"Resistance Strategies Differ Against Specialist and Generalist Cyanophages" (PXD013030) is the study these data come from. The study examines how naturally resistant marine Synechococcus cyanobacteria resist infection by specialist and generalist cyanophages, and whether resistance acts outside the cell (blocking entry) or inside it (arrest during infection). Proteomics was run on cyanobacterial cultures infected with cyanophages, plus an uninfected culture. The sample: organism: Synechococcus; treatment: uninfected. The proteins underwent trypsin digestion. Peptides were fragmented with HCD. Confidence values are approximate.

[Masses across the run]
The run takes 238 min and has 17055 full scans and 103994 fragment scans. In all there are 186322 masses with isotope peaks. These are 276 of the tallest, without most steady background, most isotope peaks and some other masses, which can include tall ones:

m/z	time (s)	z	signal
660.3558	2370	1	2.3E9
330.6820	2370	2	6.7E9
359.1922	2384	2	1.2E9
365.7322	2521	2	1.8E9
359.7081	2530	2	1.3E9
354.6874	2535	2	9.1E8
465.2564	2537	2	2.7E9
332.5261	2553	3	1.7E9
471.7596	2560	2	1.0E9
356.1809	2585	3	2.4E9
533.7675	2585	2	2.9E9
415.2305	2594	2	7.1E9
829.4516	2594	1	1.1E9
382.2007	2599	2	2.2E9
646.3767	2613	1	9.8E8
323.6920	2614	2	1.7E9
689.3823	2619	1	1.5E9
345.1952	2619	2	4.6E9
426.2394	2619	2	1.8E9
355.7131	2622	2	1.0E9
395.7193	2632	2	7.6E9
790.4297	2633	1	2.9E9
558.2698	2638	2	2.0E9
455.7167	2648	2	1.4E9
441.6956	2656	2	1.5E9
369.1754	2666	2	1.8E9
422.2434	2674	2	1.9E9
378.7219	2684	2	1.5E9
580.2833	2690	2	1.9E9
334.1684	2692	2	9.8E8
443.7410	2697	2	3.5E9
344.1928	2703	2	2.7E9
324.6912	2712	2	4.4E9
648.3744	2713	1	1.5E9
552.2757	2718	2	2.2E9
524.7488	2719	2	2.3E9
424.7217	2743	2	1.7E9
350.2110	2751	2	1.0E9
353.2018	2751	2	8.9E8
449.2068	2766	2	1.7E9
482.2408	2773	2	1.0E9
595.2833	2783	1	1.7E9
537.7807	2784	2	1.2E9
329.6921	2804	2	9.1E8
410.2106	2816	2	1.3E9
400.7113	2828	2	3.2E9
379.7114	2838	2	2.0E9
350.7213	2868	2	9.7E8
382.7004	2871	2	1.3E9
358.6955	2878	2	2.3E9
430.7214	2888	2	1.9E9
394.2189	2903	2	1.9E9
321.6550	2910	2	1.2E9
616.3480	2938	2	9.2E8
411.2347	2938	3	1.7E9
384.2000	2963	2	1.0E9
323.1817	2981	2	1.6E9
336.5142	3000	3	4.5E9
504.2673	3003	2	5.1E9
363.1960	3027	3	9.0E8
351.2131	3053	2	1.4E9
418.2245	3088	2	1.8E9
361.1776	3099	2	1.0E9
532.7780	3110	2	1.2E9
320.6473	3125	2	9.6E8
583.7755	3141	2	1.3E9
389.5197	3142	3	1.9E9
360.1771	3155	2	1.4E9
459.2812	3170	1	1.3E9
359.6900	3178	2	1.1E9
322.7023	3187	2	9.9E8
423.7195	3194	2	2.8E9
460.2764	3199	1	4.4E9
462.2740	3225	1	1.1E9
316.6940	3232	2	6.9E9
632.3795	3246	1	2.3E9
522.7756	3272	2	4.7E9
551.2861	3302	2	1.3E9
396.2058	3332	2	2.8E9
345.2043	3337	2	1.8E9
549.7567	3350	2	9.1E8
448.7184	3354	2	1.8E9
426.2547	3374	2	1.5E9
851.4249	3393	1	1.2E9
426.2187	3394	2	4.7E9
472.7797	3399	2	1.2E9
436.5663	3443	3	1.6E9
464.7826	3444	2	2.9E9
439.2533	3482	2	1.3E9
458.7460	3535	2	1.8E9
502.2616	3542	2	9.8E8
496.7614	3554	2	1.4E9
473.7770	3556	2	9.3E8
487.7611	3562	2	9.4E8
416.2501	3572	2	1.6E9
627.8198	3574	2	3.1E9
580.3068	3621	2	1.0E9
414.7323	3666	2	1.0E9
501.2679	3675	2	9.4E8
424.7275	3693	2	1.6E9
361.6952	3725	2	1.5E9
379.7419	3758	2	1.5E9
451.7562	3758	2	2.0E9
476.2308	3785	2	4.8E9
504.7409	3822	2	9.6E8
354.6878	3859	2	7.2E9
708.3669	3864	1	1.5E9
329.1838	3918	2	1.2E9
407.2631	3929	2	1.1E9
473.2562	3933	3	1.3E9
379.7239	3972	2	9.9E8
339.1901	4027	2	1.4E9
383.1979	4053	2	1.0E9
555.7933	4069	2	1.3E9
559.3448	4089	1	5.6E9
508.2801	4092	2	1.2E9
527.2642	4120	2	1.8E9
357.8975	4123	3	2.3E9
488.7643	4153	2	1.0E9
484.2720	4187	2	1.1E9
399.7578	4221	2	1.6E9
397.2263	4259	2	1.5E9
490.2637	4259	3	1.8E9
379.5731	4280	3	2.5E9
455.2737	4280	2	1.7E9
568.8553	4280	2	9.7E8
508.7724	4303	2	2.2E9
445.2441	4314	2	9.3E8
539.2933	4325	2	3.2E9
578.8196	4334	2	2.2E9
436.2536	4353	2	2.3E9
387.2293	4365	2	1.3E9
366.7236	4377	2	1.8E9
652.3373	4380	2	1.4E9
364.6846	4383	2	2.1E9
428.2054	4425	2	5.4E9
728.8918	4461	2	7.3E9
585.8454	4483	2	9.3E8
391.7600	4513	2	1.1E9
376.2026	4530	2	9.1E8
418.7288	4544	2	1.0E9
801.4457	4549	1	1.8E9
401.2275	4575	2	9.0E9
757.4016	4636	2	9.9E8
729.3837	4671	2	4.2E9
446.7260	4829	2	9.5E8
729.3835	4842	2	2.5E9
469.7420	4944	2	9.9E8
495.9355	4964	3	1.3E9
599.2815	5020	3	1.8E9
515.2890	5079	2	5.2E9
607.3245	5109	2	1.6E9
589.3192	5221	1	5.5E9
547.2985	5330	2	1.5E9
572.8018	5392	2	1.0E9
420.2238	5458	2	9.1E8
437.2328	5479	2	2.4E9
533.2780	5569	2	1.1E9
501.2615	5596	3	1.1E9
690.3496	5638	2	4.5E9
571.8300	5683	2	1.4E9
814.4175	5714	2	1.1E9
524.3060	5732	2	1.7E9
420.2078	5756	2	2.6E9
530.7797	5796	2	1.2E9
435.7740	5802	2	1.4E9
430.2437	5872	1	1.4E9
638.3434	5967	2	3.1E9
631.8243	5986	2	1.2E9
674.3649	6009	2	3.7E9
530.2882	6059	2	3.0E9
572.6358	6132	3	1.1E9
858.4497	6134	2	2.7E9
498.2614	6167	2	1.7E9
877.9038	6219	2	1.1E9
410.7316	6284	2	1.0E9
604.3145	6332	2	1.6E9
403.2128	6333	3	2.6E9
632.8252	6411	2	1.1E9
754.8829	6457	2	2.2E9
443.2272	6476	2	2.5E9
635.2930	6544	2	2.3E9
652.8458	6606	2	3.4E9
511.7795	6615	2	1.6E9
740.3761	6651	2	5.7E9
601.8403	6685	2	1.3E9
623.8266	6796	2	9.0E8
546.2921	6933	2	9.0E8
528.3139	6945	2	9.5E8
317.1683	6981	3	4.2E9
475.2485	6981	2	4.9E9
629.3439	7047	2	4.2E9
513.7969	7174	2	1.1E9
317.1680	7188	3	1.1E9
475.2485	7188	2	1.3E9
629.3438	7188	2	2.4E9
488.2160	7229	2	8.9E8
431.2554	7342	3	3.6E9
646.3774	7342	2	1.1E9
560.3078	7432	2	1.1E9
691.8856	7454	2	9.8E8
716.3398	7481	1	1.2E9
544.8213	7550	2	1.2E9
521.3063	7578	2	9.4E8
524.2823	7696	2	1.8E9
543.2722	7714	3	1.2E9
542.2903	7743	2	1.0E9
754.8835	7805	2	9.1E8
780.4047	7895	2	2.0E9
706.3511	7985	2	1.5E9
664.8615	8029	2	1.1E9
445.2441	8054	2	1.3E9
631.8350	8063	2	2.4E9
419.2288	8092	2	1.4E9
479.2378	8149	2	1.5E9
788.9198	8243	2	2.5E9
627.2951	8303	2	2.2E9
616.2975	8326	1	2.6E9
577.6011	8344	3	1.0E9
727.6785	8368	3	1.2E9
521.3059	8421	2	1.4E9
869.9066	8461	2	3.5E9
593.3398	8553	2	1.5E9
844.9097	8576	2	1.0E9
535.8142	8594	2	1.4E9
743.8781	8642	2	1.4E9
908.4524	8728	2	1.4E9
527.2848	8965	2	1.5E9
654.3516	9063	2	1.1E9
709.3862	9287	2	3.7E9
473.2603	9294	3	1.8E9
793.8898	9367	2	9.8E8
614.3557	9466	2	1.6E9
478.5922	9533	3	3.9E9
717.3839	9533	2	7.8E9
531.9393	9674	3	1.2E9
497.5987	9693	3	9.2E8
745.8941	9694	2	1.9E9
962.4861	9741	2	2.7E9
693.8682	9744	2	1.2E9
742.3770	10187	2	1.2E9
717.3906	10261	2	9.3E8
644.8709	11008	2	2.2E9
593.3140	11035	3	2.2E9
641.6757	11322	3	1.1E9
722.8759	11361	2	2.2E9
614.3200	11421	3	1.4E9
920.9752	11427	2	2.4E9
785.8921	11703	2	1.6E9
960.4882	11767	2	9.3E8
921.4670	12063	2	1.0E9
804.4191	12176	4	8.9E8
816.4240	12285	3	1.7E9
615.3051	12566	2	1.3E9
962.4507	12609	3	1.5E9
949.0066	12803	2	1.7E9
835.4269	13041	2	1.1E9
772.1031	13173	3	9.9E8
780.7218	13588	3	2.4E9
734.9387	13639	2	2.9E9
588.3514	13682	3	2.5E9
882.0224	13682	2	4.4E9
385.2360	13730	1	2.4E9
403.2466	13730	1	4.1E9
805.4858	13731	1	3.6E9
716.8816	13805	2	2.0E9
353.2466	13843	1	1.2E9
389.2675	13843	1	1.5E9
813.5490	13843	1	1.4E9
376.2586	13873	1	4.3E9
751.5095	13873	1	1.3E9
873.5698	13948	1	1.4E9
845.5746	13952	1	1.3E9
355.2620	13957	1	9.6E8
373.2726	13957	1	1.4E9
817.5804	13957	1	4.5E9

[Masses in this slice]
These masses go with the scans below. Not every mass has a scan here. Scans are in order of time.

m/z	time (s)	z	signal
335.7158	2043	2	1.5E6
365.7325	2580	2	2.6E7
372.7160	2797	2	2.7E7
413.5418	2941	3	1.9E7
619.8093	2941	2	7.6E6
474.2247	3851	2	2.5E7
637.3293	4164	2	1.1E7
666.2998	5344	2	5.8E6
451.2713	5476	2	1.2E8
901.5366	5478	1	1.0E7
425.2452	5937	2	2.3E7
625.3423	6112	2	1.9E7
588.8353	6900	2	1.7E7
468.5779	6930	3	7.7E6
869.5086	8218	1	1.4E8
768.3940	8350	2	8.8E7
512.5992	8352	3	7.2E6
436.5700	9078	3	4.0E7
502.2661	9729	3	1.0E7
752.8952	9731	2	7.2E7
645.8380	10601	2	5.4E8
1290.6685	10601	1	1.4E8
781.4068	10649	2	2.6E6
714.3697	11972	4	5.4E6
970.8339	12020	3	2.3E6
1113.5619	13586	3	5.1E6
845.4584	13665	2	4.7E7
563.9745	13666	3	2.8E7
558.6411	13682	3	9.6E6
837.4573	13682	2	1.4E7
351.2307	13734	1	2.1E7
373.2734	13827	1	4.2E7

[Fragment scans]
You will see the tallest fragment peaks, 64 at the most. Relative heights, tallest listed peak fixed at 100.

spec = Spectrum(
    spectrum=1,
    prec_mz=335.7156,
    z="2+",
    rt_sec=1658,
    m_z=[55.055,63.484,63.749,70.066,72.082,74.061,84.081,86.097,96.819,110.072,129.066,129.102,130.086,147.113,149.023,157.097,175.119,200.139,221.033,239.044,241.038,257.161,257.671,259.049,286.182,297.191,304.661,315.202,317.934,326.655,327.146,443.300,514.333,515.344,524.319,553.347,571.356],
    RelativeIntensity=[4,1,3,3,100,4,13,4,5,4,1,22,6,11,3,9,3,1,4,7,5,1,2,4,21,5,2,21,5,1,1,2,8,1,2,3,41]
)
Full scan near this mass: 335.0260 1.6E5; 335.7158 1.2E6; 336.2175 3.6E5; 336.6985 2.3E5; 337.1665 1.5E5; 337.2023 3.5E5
Potential peptides:
* VGAKPAK, probability 99%
Marked peaks: 147.113 [y1], 315.202 [y3], 443.300 [y4], 514.333 [y5], 257.671 [y5^2+], 571.356 [y6], 286.182 [y6^2+], 157.097 [b2], 524.319 [b6], 130.086 [y1-17], 297.191 [y3-18], 129.102 [a2], 200.139 [a3], 129.066 [int GA], 257.161 [int GAK], 70.066 [immonium P], 72.082 [immonium V], 84.081 [immonium K-17]

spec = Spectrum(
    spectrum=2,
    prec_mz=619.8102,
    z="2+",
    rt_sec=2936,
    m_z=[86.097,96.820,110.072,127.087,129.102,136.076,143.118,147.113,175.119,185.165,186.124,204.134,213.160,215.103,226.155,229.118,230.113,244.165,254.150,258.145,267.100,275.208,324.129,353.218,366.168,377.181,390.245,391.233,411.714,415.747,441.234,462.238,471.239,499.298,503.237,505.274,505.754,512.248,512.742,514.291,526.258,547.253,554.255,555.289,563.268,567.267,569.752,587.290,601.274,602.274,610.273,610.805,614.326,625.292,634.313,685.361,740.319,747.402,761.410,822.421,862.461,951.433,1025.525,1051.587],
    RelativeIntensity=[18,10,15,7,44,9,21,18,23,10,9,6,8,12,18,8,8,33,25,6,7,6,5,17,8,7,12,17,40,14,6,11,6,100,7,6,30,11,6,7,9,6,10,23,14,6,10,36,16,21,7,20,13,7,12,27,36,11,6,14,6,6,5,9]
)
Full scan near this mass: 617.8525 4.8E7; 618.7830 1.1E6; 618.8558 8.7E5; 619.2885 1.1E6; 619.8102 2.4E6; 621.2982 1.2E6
Potential peptides:
* LDSTHADPQVR, probability 99%
Marked peaks: 175.119 [y1], 499.298 [y4], 614.326 [y5], 685.361 [y6], 822.421 [y7], 411.714 [y7^2+], 462.238 [y8^2+], 505.754 [y9^2+], 563.268 [y10^2+], 229.118 [b2], 554.255 [b5], 625.292 [b6], 740.319 [b7], 526.258 [a5], 610.805 [precursor-18^2+], 324.129 [int HAD], 86.097 [immonium L/I], 110.072 [immonium H]
Likely interfering peptide: VDEM(+15.99)LEDSRK (2+), giving 147.113 [y1], 215.103 [b2], 390.245 [y3], 505.274 [y4], 634.313 [y5], 747.402 [y6]

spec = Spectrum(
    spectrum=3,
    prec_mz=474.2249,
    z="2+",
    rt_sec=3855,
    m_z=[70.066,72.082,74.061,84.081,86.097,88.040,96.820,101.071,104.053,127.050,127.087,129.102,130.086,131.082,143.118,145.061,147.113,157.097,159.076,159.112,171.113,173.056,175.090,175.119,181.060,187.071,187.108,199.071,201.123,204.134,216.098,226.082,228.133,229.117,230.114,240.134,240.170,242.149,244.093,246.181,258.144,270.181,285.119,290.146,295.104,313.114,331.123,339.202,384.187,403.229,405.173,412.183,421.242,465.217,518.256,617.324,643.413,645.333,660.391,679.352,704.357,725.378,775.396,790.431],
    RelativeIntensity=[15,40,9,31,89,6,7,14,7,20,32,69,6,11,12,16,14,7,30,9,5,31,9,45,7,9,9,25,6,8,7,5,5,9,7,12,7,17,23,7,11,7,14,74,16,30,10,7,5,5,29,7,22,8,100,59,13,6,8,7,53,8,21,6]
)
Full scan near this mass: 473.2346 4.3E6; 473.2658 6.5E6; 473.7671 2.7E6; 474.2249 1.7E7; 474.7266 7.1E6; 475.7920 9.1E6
Potential peptides:
* GDASVLDDR, probability 99%
Marked peaks: 175.119 [y1], 290.146 [y2], 405.173 [y3], 518.256 [y4], 617.324 [y5], 704.357 [y6], 775.396 [y7], 173.056 [b2], 244.093 [b3], 331.123 [b4], 226.082 [b3-18], 313.114 [b4-18], 412.183 [b5-18], 145.061 [a2], 216.098 [a3], 465.217 [precursor-18^2+], 131.082 [int AS-28], 159.076 [int AS], 159.112 [int SV-28], 187.071 [int DA], 187.108 [int SV], 201.123 [int LD-28], 229.117 [int LD], 240.134 [int ASV-18], 258.144 [int ASV], 72.082 [immonium V], 86.097 [immonium L/I], 88.040 [immonium D]

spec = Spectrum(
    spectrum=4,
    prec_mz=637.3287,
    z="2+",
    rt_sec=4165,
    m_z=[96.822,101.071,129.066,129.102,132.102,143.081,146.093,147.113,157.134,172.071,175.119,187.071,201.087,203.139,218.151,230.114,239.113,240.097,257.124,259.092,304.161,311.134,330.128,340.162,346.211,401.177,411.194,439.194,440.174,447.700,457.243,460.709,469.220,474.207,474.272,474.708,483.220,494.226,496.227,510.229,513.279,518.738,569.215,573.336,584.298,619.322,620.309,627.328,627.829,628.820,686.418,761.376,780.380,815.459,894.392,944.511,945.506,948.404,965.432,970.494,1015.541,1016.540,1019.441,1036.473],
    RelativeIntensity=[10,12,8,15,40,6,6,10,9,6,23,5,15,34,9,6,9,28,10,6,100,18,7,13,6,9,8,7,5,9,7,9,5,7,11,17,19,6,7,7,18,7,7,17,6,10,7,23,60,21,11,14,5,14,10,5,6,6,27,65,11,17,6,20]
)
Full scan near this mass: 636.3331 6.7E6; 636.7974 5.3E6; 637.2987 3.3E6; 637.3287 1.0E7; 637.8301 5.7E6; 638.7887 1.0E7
Potential peptides:
* RLQDAISADER, probability 40%
Marked peaks: 175.119 [y1], 304.161 [y2], 761.376 [y7], 513.279 [b4], 970.494 [b9], 401.177 [y3-18], 494.226 [y9-17^2+], 628.820 [precursor-17^2+], 101.071 [immonium Q]
Likely interfering peptide: QQAEEIVQQAK (2+), giving 147.113 [y1], 218.151 [y2], 257.124 [b2], 346.211 [y3], 573.336 [y5], 686.418 [y6], 815.459 [y7], 1015.541 [y9]

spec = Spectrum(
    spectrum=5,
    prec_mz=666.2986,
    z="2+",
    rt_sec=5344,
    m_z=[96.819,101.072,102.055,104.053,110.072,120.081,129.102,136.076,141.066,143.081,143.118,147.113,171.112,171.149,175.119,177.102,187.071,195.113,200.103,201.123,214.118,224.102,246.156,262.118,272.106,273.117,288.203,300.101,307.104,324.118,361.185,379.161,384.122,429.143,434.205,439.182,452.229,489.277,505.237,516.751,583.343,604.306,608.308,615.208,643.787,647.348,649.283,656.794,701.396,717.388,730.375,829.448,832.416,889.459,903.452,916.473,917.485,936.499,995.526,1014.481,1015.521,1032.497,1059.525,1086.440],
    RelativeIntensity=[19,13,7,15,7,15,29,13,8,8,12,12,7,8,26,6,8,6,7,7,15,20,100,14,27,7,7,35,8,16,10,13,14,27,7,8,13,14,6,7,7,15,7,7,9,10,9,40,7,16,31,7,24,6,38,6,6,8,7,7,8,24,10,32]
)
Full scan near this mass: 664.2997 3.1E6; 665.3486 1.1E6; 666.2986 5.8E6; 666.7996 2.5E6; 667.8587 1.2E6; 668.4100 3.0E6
Potential peptides:
* QPDMEPDTEIR via the M+1 peak, probability 35%
Marked peaks: 175.119 [y1], 288.203 [y2], 730.375 [y6], 324.118 [b3-17], 101.072 [a1], 656.794 [precursor-18^2+], 102.055 [immonium E], 104.053 [immonium M]

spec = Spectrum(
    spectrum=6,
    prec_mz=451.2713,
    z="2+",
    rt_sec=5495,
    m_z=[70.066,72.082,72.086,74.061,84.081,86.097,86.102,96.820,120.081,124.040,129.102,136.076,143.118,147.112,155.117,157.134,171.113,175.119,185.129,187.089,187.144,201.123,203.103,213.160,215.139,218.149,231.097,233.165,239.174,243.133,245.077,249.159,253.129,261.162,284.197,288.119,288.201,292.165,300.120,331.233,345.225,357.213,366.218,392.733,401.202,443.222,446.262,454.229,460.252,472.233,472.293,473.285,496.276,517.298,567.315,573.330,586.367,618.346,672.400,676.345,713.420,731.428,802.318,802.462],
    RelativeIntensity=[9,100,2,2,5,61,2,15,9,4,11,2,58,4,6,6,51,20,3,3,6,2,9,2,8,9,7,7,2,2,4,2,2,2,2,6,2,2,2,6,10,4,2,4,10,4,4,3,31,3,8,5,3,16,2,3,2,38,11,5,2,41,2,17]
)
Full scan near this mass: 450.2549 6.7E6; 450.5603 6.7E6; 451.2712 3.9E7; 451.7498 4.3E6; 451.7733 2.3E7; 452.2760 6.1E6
Potential peptides:
* VALTADIAK, probability 99%
Marked peaks: 147.112 [y1], 218.149 [y2], 331.233 [y3], 446.262 [y4], 517.298 [y5], 618.346 [y6], 731.428 [y7], 366.218 [y7^2+], 802.462 [y8], 171.113 [b2], 284.197 [b3], 129.102 [y1-18], 201.123 [y2-17], 713.420 [y7-18], 357.213 [y7-18^2+], 392.733 [y8-18^2+], 143.118 [a2], 157.134 [int AL-28], 185.129 [int AL], 187.144 [int LT-28], 215.139 [int LT], 288.119 [int TAD], 401.202 [int LTAD], 72.082 [immonium V], 74.061 [immonium T], 84.081 [immonium K-17], 86.097 [immonium L/I]

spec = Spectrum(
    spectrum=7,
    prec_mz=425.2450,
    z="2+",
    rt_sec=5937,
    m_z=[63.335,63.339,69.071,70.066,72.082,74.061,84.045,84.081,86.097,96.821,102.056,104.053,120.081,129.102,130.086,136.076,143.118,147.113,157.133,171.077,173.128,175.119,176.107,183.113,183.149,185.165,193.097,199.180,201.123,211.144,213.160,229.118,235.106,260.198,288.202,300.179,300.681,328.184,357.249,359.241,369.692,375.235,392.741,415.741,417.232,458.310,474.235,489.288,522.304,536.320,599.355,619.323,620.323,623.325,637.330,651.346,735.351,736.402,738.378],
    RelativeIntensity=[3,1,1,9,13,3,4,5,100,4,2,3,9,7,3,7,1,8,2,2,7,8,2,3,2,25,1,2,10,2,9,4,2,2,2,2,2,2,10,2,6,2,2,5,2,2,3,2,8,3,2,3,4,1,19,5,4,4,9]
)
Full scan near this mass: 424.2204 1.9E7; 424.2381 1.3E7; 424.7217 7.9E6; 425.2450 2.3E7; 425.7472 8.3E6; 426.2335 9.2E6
Potential peptides:
* IVDFVTR, probability 99%
Marked peaks: 175.119 [y1], 375.235 [y3], 522.304 [y4], 637.330 [y5], 736.402 [y6], 213.160 [b2], 328.184 [b3], 619.323 [y5-18], 185.165 [a2], 173.128 [int VT-28], 183.113 [int VT-18], 201.123 [int VT], 72.082 [immonium V], 74.061 [immonium T], 86.097 [immonium L/I], 120.081 [immonium F]

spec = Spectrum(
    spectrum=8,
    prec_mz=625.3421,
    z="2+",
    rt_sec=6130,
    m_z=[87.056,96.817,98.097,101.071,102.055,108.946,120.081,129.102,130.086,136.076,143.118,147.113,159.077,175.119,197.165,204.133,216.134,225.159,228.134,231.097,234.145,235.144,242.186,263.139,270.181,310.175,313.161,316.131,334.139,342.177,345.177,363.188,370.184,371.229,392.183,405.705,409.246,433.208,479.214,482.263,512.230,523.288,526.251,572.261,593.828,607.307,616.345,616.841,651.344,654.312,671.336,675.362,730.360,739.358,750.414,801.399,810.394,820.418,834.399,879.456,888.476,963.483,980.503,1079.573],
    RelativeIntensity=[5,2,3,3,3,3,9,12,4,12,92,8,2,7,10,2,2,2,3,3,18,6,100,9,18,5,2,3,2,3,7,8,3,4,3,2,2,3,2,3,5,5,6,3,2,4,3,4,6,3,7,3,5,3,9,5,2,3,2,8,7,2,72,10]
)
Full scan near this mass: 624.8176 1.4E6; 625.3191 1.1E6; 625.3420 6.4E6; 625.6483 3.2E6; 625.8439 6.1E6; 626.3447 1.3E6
Potential peptides:
* (+57.02)-LVTEVQNVYK, probability 85%
Marked peaks: 147.113 [y1], 310.175 [y2], 409.246 [y3], 523.288 [y4], 651.344 [y5], 750.414 [y6], 879.456 [y7], 980.503 [y8], 1079.573 [y9], 270.181 [b2], 371.229 [b3], 129.102 [y1-18], 130.086 [y1-17], 963.483 [y8-17], 482.263 [b4-18], 143.118 [a1], 242.186 [a2], 228.134 [int VQ], 231.097 [int TE], 235.144 [int VY-28], 263.139 [int VY], 342.177 [int VQN], 87.056 [immonium N], 101.071 [immonium Q], 102.055 [immonium E], 136.076 [immonium Y]

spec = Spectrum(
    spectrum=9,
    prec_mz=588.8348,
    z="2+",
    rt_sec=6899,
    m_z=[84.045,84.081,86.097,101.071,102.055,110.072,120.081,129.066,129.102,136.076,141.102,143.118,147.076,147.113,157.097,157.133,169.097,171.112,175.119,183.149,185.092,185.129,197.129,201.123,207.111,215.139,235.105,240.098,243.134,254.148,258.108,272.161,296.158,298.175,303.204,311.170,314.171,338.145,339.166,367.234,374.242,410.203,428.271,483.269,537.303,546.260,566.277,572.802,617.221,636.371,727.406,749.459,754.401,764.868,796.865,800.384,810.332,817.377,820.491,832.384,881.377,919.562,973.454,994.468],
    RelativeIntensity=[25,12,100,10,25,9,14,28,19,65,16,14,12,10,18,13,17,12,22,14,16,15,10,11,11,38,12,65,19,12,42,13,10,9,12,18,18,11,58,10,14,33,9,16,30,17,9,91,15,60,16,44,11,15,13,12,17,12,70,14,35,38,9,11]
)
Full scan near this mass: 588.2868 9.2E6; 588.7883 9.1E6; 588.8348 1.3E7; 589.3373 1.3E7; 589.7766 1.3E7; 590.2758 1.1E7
Potential peptides:
* EQVAIVYAGVK, probability 99%
Marked peaks: 147.113 [y1], 303.204 [y3], 374.242 [y4], 537.303 [y5], 636.371 [y6], 749.459 [y7], 820.491 [y8], 919.562 [y9], 258.108 [b2], 129.102 [y1-18], 240.098 [b2-18], 339.166 [b3-18], 410.203 [b4-18], 102.055 [a1], 129.066 [int AG], 143.118 [int VA-28], 157.097 [int GV], 157.133 [int AI-28], 171.112 [int VA], 185.129 [int AI], 84.045 [immonium E-18], 84.081 [immonium K-17], 86.097 [immonium L/I], 101.071 [immonium Q], 136.076 [immonium Y]

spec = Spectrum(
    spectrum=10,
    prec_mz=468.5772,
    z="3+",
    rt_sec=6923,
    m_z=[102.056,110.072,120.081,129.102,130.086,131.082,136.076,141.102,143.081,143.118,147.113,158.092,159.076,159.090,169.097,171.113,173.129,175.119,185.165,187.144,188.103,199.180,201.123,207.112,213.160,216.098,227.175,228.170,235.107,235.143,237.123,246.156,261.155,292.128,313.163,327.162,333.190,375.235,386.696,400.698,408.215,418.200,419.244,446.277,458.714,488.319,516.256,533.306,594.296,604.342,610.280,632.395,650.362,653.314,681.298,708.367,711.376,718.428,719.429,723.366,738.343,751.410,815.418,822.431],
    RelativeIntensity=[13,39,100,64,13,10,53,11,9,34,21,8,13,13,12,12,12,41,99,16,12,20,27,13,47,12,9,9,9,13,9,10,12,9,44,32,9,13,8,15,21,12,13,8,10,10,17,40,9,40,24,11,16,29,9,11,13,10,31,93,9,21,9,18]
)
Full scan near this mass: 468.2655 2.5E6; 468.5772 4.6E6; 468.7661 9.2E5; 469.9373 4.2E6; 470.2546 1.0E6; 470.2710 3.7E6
Potential peptides:
* DRPFHFASLSAR, probability 99%
Marked peaks: 175.119 [y1], 246.156 [y2], 333.190 [y3], 446.277 [y4], 533.306 [y5], 604.342 [y6], 751.410 [y7], 516.256 [b4], 653.314 [b5], 327.162 [b5^2+], 400.698 [b6^2+], 158.092 [y1-17], 110.072 [immonium H], 120.081 [immonium F]

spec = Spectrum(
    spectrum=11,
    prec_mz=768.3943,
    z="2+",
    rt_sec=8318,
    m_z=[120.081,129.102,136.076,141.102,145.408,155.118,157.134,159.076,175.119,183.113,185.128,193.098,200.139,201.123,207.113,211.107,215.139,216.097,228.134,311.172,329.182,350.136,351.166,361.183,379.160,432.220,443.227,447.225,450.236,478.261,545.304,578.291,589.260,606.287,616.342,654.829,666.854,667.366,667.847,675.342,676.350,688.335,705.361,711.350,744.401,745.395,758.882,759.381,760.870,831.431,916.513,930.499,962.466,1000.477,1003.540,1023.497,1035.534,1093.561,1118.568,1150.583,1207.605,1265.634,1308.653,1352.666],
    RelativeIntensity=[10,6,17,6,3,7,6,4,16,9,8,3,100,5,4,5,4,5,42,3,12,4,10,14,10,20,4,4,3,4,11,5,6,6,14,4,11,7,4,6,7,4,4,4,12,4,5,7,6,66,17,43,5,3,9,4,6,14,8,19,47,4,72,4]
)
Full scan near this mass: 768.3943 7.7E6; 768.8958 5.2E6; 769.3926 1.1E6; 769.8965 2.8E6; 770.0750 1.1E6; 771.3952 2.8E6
Potential peptides:
* NITGGYVSQALAGER, probability 99%
Marked peaks: 175.119 [y1], 361.183 [y3], 432.220 [y4], 545.304 [y5], 616.342 [y6], 744.401 [y7], 831.431 [y8], 930.499 [y9], 1093.561 [y10], 1150.583 [y11], 1207.605 [y12], 1308.653 [y13], 654.829 [y13^2+], 228.134 [b2], 329.182 [b3], 443.227 [b5], 606.287 [b6], 705.361 [b7], 211.107 [b2-17], 311.172 [b3-18], 589.260 [b6-17], 688.335 [b7-17], 200.139 [a2], 578.291 [a6], 759.381 [precursor-18^2+], 159.076 [int TG], 215.139 [int IT], 216.097 [int SQ], 379.160 [int TGGY], 136.076 [immonium Y]
Likely interfering peptide: LASFDSPELVTTTR (2+), giving 185.128 [b2], 478.261 [y4], 916.513 [y8], 1003.540 [y9], 1118.568 [y10], 1265.634 [y11], 1352.666 [y12]

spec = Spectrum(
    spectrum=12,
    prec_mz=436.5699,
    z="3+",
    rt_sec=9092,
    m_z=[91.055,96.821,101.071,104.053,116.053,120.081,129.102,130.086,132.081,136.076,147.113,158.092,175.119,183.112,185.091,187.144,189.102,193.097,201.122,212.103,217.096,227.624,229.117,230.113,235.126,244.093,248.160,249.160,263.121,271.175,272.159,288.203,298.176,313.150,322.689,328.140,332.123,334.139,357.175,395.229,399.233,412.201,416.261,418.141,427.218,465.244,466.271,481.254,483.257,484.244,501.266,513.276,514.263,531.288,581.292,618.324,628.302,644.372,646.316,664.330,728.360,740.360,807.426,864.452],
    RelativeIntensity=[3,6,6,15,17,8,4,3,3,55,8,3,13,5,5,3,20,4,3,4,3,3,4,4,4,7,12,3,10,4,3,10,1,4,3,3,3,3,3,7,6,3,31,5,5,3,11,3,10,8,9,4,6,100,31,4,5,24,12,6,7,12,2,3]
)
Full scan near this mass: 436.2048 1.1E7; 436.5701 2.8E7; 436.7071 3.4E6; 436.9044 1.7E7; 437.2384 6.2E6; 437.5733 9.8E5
Potential peptides:
* QTTLGYIDQLR, probability 99%
Marked peaks: 175.119 [y1], 288.203 [y2], 416.261 [y3], 531.288 [y4], 644.372 [y5], 322.689 [y5^2+], 864.452 [y7], 230.113 [b2], 501.266 [b5], 664.330 [b6], 158.092 [y1-17], 271.175 [y2-17], 399.233 [y3-17], 513.276 [y4-18], 514.263 [y4-17], 212.103 [b2-18], 313.150 [b3-18], 427.218 [b4-17], 483.257 [b5-18], 484.244 [b5-17], 646.316 [b6-18], 101.071 [a1], 201.122 [int ID-28], 229.117 [int ID], 244.093 [int DQ], 272.159 [int TLG], 357.175 [int IDQ], 136.076 [immonium Y]

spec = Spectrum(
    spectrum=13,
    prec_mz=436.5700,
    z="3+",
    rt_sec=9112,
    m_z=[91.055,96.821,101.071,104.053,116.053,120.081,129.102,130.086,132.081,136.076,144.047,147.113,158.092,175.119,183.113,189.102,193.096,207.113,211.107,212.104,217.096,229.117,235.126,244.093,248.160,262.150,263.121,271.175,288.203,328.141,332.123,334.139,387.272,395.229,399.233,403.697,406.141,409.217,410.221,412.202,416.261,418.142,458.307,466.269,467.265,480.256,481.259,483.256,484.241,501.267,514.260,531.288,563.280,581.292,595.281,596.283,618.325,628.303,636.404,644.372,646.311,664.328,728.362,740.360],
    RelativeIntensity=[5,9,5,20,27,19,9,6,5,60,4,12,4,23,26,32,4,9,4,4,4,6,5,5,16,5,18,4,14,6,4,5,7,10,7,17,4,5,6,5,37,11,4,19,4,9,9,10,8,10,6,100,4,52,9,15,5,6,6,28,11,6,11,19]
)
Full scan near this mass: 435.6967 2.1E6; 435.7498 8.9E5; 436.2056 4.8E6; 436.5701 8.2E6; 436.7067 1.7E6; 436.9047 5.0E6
The same precursor as scan 12 and at about the same time. Recurring here: scan 12's b5, b6, y1, y2, y3, y4 and y5.
Potential peptides:
* QTTLGYIDQLR, probability 99%
Marked peaks: 175.119 [y1], 288.203 [y2], 416.261 [y3], 531.288 [y4], 644.372 [y5], 501.267 [b5], 664.328 [b6], 158.092 [y1-17], 271.175 [y2-17], 399.233 [y3-17], 514.260 [y4-17], 212.104 [b2-18], 483.256 [b5-18], 484.241 [b5-17], 101.071 [a1], 229.117 [int ID], 244.093 [int DQ], 136.076 [immonium Y]

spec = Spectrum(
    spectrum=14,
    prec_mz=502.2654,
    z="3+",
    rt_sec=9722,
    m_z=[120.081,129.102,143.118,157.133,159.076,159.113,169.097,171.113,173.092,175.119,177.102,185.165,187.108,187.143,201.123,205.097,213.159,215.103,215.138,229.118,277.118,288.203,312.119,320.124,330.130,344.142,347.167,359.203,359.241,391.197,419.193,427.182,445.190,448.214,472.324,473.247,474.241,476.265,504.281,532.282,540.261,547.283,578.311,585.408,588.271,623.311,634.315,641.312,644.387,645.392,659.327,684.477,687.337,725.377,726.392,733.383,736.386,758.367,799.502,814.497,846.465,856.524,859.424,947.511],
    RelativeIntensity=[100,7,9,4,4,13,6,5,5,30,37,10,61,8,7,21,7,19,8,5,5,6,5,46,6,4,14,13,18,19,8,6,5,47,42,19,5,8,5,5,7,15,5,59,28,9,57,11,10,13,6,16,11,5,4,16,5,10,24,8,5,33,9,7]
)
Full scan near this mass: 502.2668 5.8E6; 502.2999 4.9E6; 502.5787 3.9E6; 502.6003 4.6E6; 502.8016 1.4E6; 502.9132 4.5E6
Potential peptides:
* DVETITLVSVTGDR, probability 99%
Marked peaks: 175.119 [y1], 347.167 [y3], 448.214 [y4], 547.283 [y5], 634.315 [y6], 733.383 [y7], 846.465 [y8], 947.511 [y9], 215.103 [b2], 344.142 [b3], 445.190 [b4], 659.327 [b6], 427.182 [b4-18], 540.261 [b5-18], 641.312 [b6-18], 187.108 [a2]
Likely interfering peptide: GFDDVLTAVDNPSR (3+), giving 205.097 [b2], 320.124 [b3], 359.203 [y3], 473.247 [y4], 588.271 [y5], 687.337 [y6], 859.424 [y8]

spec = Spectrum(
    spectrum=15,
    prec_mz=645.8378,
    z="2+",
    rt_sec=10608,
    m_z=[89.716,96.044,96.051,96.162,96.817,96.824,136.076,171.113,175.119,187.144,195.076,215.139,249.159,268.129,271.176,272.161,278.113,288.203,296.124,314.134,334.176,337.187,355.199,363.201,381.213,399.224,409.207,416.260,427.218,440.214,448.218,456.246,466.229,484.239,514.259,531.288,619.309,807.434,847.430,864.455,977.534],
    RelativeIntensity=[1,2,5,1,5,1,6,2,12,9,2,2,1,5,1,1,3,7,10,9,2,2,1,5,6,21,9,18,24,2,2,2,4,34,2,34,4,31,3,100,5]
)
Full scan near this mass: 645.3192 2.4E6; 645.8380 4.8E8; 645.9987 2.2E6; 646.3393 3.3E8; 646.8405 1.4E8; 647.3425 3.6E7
Compared with scan 12, this peptide measures about 17.03 Da lighter. The peaks in common include that scan's y1, y2, y3, y4 and y7. Moved by the same mass: that scan's b5 to 484.239.
Potential peptides:
* (-17.03)-QTTLGYIDQLR, probability 99%
Marked peaks: 175.119 [y1], 288.203 [y2], 416.260 [y3], 531.288 [y4], 807.434 [y6], 864.455 [y7], 977.534 [y8], 314.134 [b3], 427.218 [b4], 484.239 [b5], 271.176 [y2-17], 514.259 [y4-17], 847.430 [y7-17], 195.076 [b2-18], 296.124 [b3-18], 409.207 [b4-18], 466.229 [b5-18], 399.224 [a4], 456.246 [a5], 171.113 [int LG], 187.144 [int TL-28], 215.139 [int TL], 272.161 [int TLG], 334.176 [int LGY], 136.076 [immonium Y]

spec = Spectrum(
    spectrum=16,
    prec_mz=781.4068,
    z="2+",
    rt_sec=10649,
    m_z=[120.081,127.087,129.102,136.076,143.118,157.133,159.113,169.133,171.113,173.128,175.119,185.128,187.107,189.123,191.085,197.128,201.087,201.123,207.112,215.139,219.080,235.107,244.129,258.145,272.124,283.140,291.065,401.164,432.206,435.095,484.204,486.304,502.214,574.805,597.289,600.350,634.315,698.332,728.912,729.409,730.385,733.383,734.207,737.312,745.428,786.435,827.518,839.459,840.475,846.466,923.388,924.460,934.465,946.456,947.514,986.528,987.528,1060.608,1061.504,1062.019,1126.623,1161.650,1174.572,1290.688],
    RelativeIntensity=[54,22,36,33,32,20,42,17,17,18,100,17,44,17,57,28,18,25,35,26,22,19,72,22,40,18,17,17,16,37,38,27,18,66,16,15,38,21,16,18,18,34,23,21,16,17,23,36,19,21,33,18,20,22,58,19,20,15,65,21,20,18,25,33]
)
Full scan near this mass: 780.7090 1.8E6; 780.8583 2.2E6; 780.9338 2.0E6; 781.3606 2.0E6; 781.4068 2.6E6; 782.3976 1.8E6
Against scan 14, the neutral mass is about 57.02 Da heavier. Shared peaks include scan 14's y1, y6, y7, y8 and y9. Shifted by that mass: that scan's b2 to 272.124, b3 to 401.164, b4 to 502.214.
Potential peptides:
* (+57.02)-DVETITLVSVTGDR, probability 65%
* D(+57.02)VETITLVSVTGDR, probability 10%
These differ only in where the modification sits.
Marked peaks for the leading candidate: 175.119 [y1], 634.315 [y6], 733.383 [y7], 846.466 [y8], 947.514 [y9], 1060.608 [y10], 1161.650 [y11], 1290.688 [y12], 272.124 [b2], 401.164 [b3], 502.214 [b4], 484.204 [b4-18], 597.289 [b5-18], 698.332 [b6-18], 244.129 [a2], 258.145 [int VTG]

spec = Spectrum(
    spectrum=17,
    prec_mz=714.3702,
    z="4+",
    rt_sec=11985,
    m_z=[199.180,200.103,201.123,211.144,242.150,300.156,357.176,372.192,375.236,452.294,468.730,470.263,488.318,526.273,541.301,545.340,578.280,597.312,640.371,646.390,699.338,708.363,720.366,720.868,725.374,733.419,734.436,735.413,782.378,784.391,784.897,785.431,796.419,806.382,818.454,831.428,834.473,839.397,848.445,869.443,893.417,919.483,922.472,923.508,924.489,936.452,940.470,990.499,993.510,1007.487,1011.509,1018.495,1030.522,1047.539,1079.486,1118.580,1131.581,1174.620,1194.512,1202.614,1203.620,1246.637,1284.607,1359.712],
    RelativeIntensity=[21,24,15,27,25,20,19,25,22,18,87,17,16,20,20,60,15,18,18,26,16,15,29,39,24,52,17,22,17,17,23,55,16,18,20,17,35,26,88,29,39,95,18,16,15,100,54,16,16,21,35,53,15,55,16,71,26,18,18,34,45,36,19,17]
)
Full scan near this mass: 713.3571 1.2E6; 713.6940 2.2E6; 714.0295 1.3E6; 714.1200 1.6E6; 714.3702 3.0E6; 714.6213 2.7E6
Potential peptides:
* GLGELAVDGGAAASDPLLQAQADSTGLTVR via the M+1 peak, probability 99%
Marked peaks: 375.236 [y3], 488.318 [y4], 545.340 [y5], 646.390 [y6], 733.419 [y7], 848.445 [y8], 919.483 [y9], 1047.539 [y10], 1118.580 [y11], 1246.637 [y12], 1359.712 [y13], 785.431 [y15^2+], 357.176 [b4], 470.263 [b5], 541.301 [b6], 640.371 [b7], 869.443 [b10], 940.470 [b11], 1011.509 [b12], 1284.607 [b15], 831.428 [y8-17], 1030.522 [y10-17], 922.472 [b11-18], 993.510 [b12-18], 200.103 [int QA], 201.123 [int TV], 211.144 [int PL], 242.150 [int LQ], 300.156 [int LGE]

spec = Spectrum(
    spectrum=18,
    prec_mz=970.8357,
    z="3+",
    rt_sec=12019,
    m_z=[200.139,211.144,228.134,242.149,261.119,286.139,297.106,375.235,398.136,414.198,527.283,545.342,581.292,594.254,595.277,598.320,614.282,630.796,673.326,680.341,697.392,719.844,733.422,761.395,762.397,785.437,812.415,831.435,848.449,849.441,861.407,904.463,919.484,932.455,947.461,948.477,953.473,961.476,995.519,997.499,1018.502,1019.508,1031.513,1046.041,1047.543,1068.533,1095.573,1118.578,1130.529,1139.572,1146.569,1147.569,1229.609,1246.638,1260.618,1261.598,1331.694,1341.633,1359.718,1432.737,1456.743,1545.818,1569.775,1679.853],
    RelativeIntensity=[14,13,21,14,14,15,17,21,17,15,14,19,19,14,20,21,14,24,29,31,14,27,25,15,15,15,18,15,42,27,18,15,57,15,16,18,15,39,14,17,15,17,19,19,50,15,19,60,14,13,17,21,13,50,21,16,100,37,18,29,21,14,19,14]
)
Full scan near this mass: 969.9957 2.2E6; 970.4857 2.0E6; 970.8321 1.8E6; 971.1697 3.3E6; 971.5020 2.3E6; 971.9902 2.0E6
Potential peptides:
* (+57.02)-GLGELAVDGGAAASDPLLQAQADSTGLTVR, probability 50%
* GLGE(+57.02)LAVDGGAAASDPLLQAQADSTGLTVR, probability 15%
These differ only in where the modification sits.
Marked peaks for the leading candidate: 375.235 [y3], 545.342 [y5], 733.422 [y7], 848.449 [y8], 919.484 [y9], 1047.543 [y10], 1118.578 [y11], 1246.638 [y12], 1359.718 [y13], 785.437 [y15^2+], 228.134 [b2], 414.198 [b4], 527.283 [b5], 598.320 [b6], 697.392 [b7], 812.415 [b8], 997.499 [b11], 1068.533 [b12], 1139.572 [b13], 1341.633 [b15], 1229.609 [y12-17], 200.139 [a2], 211.144 [int PL], 242.149 [int LQ], 286.139 [int AVD]

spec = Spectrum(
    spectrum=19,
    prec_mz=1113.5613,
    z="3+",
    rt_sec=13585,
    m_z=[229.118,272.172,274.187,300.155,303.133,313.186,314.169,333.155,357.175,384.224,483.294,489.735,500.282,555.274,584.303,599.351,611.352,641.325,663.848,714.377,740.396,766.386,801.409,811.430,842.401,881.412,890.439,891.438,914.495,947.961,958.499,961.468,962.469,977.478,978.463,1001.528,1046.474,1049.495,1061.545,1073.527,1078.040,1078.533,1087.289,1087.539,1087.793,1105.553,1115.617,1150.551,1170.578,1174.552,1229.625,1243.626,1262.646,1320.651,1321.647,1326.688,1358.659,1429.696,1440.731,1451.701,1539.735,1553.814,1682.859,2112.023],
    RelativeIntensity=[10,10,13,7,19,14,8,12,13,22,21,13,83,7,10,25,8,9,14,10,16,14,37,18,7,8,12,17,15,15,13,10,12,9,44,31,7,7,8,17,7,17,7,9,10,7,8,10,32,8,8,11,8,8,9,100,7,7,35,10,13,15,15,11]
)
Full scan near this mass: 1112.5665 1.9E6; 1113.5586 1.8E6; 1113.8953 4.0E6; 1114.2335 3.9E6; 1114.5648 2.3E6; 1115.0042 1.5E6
Potential peptides:
* ALQAVQEAFDVADAQVELNPDLSISDVPEVR, probability 99%
Marked peaks: 274.187 [y2], 500.282 [y4], 599.351 [y5], 714.377 [y6], 801.409 [y7], 914.495 [y8], 1001.528 [y9], 1326.688 [y12], 663.848 [y12^2+], 1440.731 [y13], 1553.814 [y14], 1682.859 [y15], 313.186 [b3], 384.224 [b4], 483.294 [b5], 611.352 [b6], 740.396 [b7], 811.430 [b8], 958.499 [b9], 1073.527 [b10], 1243.626 [b12], 1358.659 [b13], 1429.696 [b14], 1539.735 [b15-18], 229.118 [int VE], 357.175 [int VQE]

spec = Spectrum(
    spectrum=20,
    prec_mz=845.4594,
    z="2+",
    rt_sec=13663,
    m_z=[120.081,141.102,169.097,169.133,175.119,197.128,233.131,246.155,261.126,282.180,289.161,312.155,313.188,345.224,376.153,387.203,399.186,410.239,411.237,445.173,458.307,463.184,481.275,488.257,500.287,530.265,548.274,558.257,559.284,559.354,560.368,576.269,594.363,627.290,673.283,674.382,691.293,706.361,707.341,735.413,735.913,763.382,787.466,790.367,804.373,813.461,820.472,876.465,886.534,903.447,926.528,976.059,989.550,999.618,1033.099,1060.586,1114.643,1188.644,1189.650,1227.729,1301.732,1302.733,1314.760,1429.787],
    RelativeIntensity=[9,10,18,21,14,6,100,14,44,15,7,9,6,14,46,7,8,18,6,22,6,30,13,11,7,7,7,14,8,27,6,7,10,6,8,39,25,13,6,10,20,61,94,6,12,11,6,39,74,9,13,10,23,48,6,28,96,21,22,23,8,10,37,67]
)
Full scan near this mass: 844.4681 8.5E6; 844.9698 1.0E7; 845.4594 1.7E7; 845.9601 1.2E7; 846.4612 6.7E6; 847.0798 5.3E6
Potential peptides:
* M(+15.99)IDSLDLVIDTIVAR, probability 99%
Marked peaks: 175.119 [y1], 246.155 [y2], 345.224 [y3], 458.307 [y4], 559.354 [y5], 674.382 [y6], 787.466 [y7], 886.534 [y8], 999.618 [y9], 1114.643 [y10], 1227.729 [y11], 1314.760 [y12], 1429.787 [y13], 261.126 [b2], 376.153 [b3], 463.184 [b4], 576.269 [b5], 691.293 [b6], 804.373 [b7], 903.447 [b8], 197.128 [b2-64], 312.155 [b3-64], 399.186 [b4-64], 445.173 [b4-18], 558.257 [b5-18], 673.283 [b6-18], 233.131 [a2], 548.274 [a5], 813.461 [precursor-64^2+]

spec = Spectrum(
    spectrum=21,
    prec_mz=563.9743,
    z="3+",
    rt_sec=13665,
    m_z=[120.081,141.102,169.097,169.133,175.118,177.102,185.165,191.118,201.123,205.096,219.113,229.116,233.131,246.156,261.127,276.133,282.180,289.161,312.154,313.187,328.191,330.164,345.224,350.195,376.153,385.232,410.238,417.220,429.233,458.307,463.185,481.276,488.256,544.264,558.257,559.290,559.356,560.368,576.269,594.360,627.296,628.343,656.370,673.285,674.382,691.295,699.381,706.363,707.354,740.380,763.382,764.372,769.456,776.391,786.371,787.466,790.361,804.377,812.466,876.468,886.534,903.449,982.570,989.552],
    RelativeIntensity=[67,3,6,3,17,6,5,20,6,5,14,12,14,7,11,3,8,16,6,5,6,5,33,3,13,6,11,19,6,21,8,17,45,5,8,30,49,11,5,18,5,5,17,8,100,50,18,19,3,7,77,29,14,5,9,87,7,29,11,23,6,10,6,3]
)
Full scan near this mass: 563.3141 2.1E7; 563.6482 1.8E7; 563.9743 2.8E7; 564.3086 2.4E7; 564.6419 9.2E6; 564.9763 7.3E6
Same neutral mass as scan 20, in a different charge state and at about the same time. Shared peaks include scan 20's y1, y2, y3, y4, y5, y6, y7 and y8.
Potential peptides:
* M(+15.99)IDSLDLVIDTIVAR, probability 99%
Marked peaks: 175.118 [y1], 246.156 [y2], 345.224 [y3], 458.307 [y4], 559.356 [y5], 674.382 [y6], 787.466 [y7], 886.534 [y8], 261.127 [b2], 376.153 [b3], 463.185 [b4], 576.269 [b5], 691.295 [b6], 804.377 [b7], 903.449 [b8], 656.370 [y6-18], 769.456 [y7-18], 385.232 [y7-18^2+], 312.154 [b3-64], 558.257 [b5-18], 627.296 [b6-64], 673.285 [b6-18], 740.380 [b7-64], 786.371 [b7-18], 233.131 [a2], 201.123 [int SL], 229.116 [int ID], 330.164 [int IDT], 429.233 [int IDSL]

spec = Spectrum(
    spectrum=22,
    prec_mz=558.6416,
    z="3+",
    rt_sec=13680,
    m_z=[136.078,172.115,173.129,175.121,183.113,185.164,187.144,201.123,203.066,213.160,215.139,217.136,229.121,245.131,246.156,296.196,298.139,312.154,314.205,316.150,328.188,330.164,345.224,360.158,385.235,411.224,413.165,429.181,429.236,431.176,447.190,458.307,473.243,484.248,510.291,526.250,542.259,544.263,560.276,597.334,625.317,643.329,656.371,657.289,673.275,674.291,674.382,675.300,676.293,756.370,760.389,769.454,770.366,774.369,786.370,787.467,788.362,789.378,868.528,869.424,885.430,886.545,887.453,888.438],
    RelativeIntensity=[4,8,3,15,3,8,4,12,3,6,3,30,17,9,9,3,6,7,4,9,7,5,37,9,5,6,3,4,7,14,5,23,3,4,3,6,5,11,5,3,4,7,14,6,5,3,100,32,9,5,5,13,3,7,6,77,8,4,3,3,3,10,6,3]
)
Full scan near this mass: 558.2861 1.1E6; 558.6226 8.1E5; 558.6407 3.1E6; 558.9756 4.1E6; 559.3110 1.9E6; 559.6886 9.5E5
Relative to scan 21, the neutral mass is about 16.00 Da lighter. Shared peaks include scan 21's y1, y2, y3, y4, y6 and y7. Shifted by that mass: that scan's b2 to 245.131, b3 to 360.158, b4 to 447.190, b5 to 560.276, b6 to 675.300.
Potential peptides:
* MIDSLDLVIDTIVAR, probability 99%
Marked peaks: 175.121 [y1], 246.156 [y2], 345.224 [y3], 458.307 [y4], 674.382 [y6], 787.467 [y7], 245.131 [b2], 360.158 [b3], 447.190 [b4], 560.276 [b5], 675.300 [b6], 887.453 [b8], 656.371 [y6-18], 769.454 [y7-18], 385.235 [y7-18^2+], 868.528 [y8-18], 429.181 [b4-18], 542.259 [b5-18], 657.289 [b6-18], 217.136 [a2], 173.129 [int SL-28], 183.113 [int SL-18], 185.164 [int LV-28], 187.144 [int TI-28], 201.123 [int SL], 203.066 [int DS], 213.160 [int LV], 215.139 [int TI], 296.196 [int TIV-18], 298.139 [int IDS-18], 312.154 [int IDT-18], 314.205 [int TIV], 316.150 [int IDS], 328.188 [int DLV], 330.164 [int IDT], 429.236 [int IDSL], 431.176 [int DSLD]

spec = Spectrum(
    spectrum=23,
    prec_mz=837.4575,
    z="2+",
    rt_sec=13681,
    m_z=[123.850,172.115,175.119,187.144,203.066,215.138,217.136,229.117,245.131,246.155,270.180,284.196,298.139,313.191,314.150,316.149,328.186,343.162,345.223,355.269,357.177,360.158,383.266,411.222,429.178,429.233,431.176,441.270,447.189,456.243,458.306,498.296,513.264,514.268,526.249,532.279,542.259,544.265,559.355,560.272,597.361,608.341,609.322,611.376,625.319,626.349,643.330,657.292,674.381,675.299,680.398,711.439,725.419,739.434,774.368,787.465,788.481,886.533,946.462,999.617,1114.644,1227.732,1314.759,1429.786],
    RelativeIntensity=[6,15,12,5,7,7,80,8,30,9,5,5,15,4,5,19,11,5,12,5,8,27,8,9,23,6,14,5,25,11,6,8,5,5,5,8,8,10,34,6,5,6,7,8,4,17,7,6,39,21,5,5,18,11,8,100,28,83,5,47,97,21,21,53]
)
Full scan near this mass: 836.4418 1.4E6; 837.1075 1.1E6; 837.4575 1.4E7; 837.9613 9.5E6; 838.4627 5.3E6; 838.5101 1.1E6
The same neutral mass as scan 22, at another charge and at about the same time. The peaks in common include scan 22's b5, b6, y1, y2, y3, y4, y6 and y7.
Potential peptides:
* MIDSLDLVIDTIVAR, probability 99%
Marked peaks: 175.119 [y1], 246.155 [y2], 345.223 [y3], 458.306 [y4], 559.355 [y5], 674.381 [y6], 787.465 [y7], 886.533 [y8], 999.617 [y9], 1114.644 [y10], 1227.732 [y11], 1314.759 [y12], 1429.786 [y13], 245.131 [b2], 360.158 [b3], 447.189 [b4], 560.272 [b5], 675.299 [b6], 429.178 [b4-18], 542.259 [b5-18], 657.292 [b6-18], 217.136 [a2], 532.279 [a5], 187.144 [int TI-28], 203.066 [int DS], 215.138 [int TI], 229.117 [int ID], 284.196 [int IVA], 298.139 [int IDS-18], 316.149 [int IDS], 328.186 [int DLV], 429.233 [int IDSL], 431.176 [int DSLD], 441.270 [int LDLV]

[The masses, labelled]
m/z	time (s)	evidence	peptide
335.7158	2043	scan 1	VGAKPAK
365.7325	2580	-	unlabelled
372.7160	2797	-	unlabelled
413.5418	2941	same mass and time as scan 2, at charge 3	LDSTHADPQVR
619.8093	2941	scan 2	LDSTHADPQVR
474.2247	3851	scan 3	GDASVLDDR
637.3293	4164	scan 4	RLQDAISADER (only a guess)
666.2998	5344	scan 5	QPDMEPDTEIR via the M+1 peak (only a guess)
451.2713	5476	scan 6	VALTADIAK
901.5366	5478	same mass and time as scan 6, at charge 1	VALTADIAK
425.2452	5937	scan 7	IVDFVTR
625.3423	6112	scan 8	(+57.02)-LVTEVQNVYK
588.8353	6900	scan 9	EQVAIVYAGVK
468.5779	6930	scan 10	DRPFHFASLSAR
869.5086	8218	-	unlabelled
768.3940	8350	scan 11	NITGGYVSQALAGER
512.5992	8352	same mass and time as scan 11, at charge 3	NITGGYVSQALAGER
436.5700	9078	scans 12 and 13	QTTLGYIDQLR
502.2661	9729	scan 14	DVETITLVSVTGDR
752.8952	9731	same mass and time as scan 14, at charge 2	DVETITLVSVTGDR
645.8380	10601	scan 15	(-17.03)-QTTLGYIDQLR
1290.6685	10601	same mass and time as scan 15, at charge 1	(-17.03)-QTTLGYIDQLR
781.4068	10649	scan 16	(+57.02)-DVETITLVSVTGDR (uncertain)
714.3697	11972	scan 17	GLGELAVDGGAAASDPLLQAQADSTGLTVR via the M+1 peak
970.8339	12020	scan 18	(+57.02)-GLGELAVDGGAAASDPLLQAQADSTGLTVR (uncertain)
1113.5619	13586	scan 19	ALQAVQEAFDVADAQVELNPDLSISDVPEVR
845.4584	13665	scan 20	M(+15.99)IDSLDLVIDTIVAR
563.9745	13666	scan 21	M(+15.99)IDSLDLVIDTIVAR
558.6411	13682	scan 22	MIDSLDLVIDTIVAR
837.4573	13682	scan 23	MIDSLDLVIDTIVAR
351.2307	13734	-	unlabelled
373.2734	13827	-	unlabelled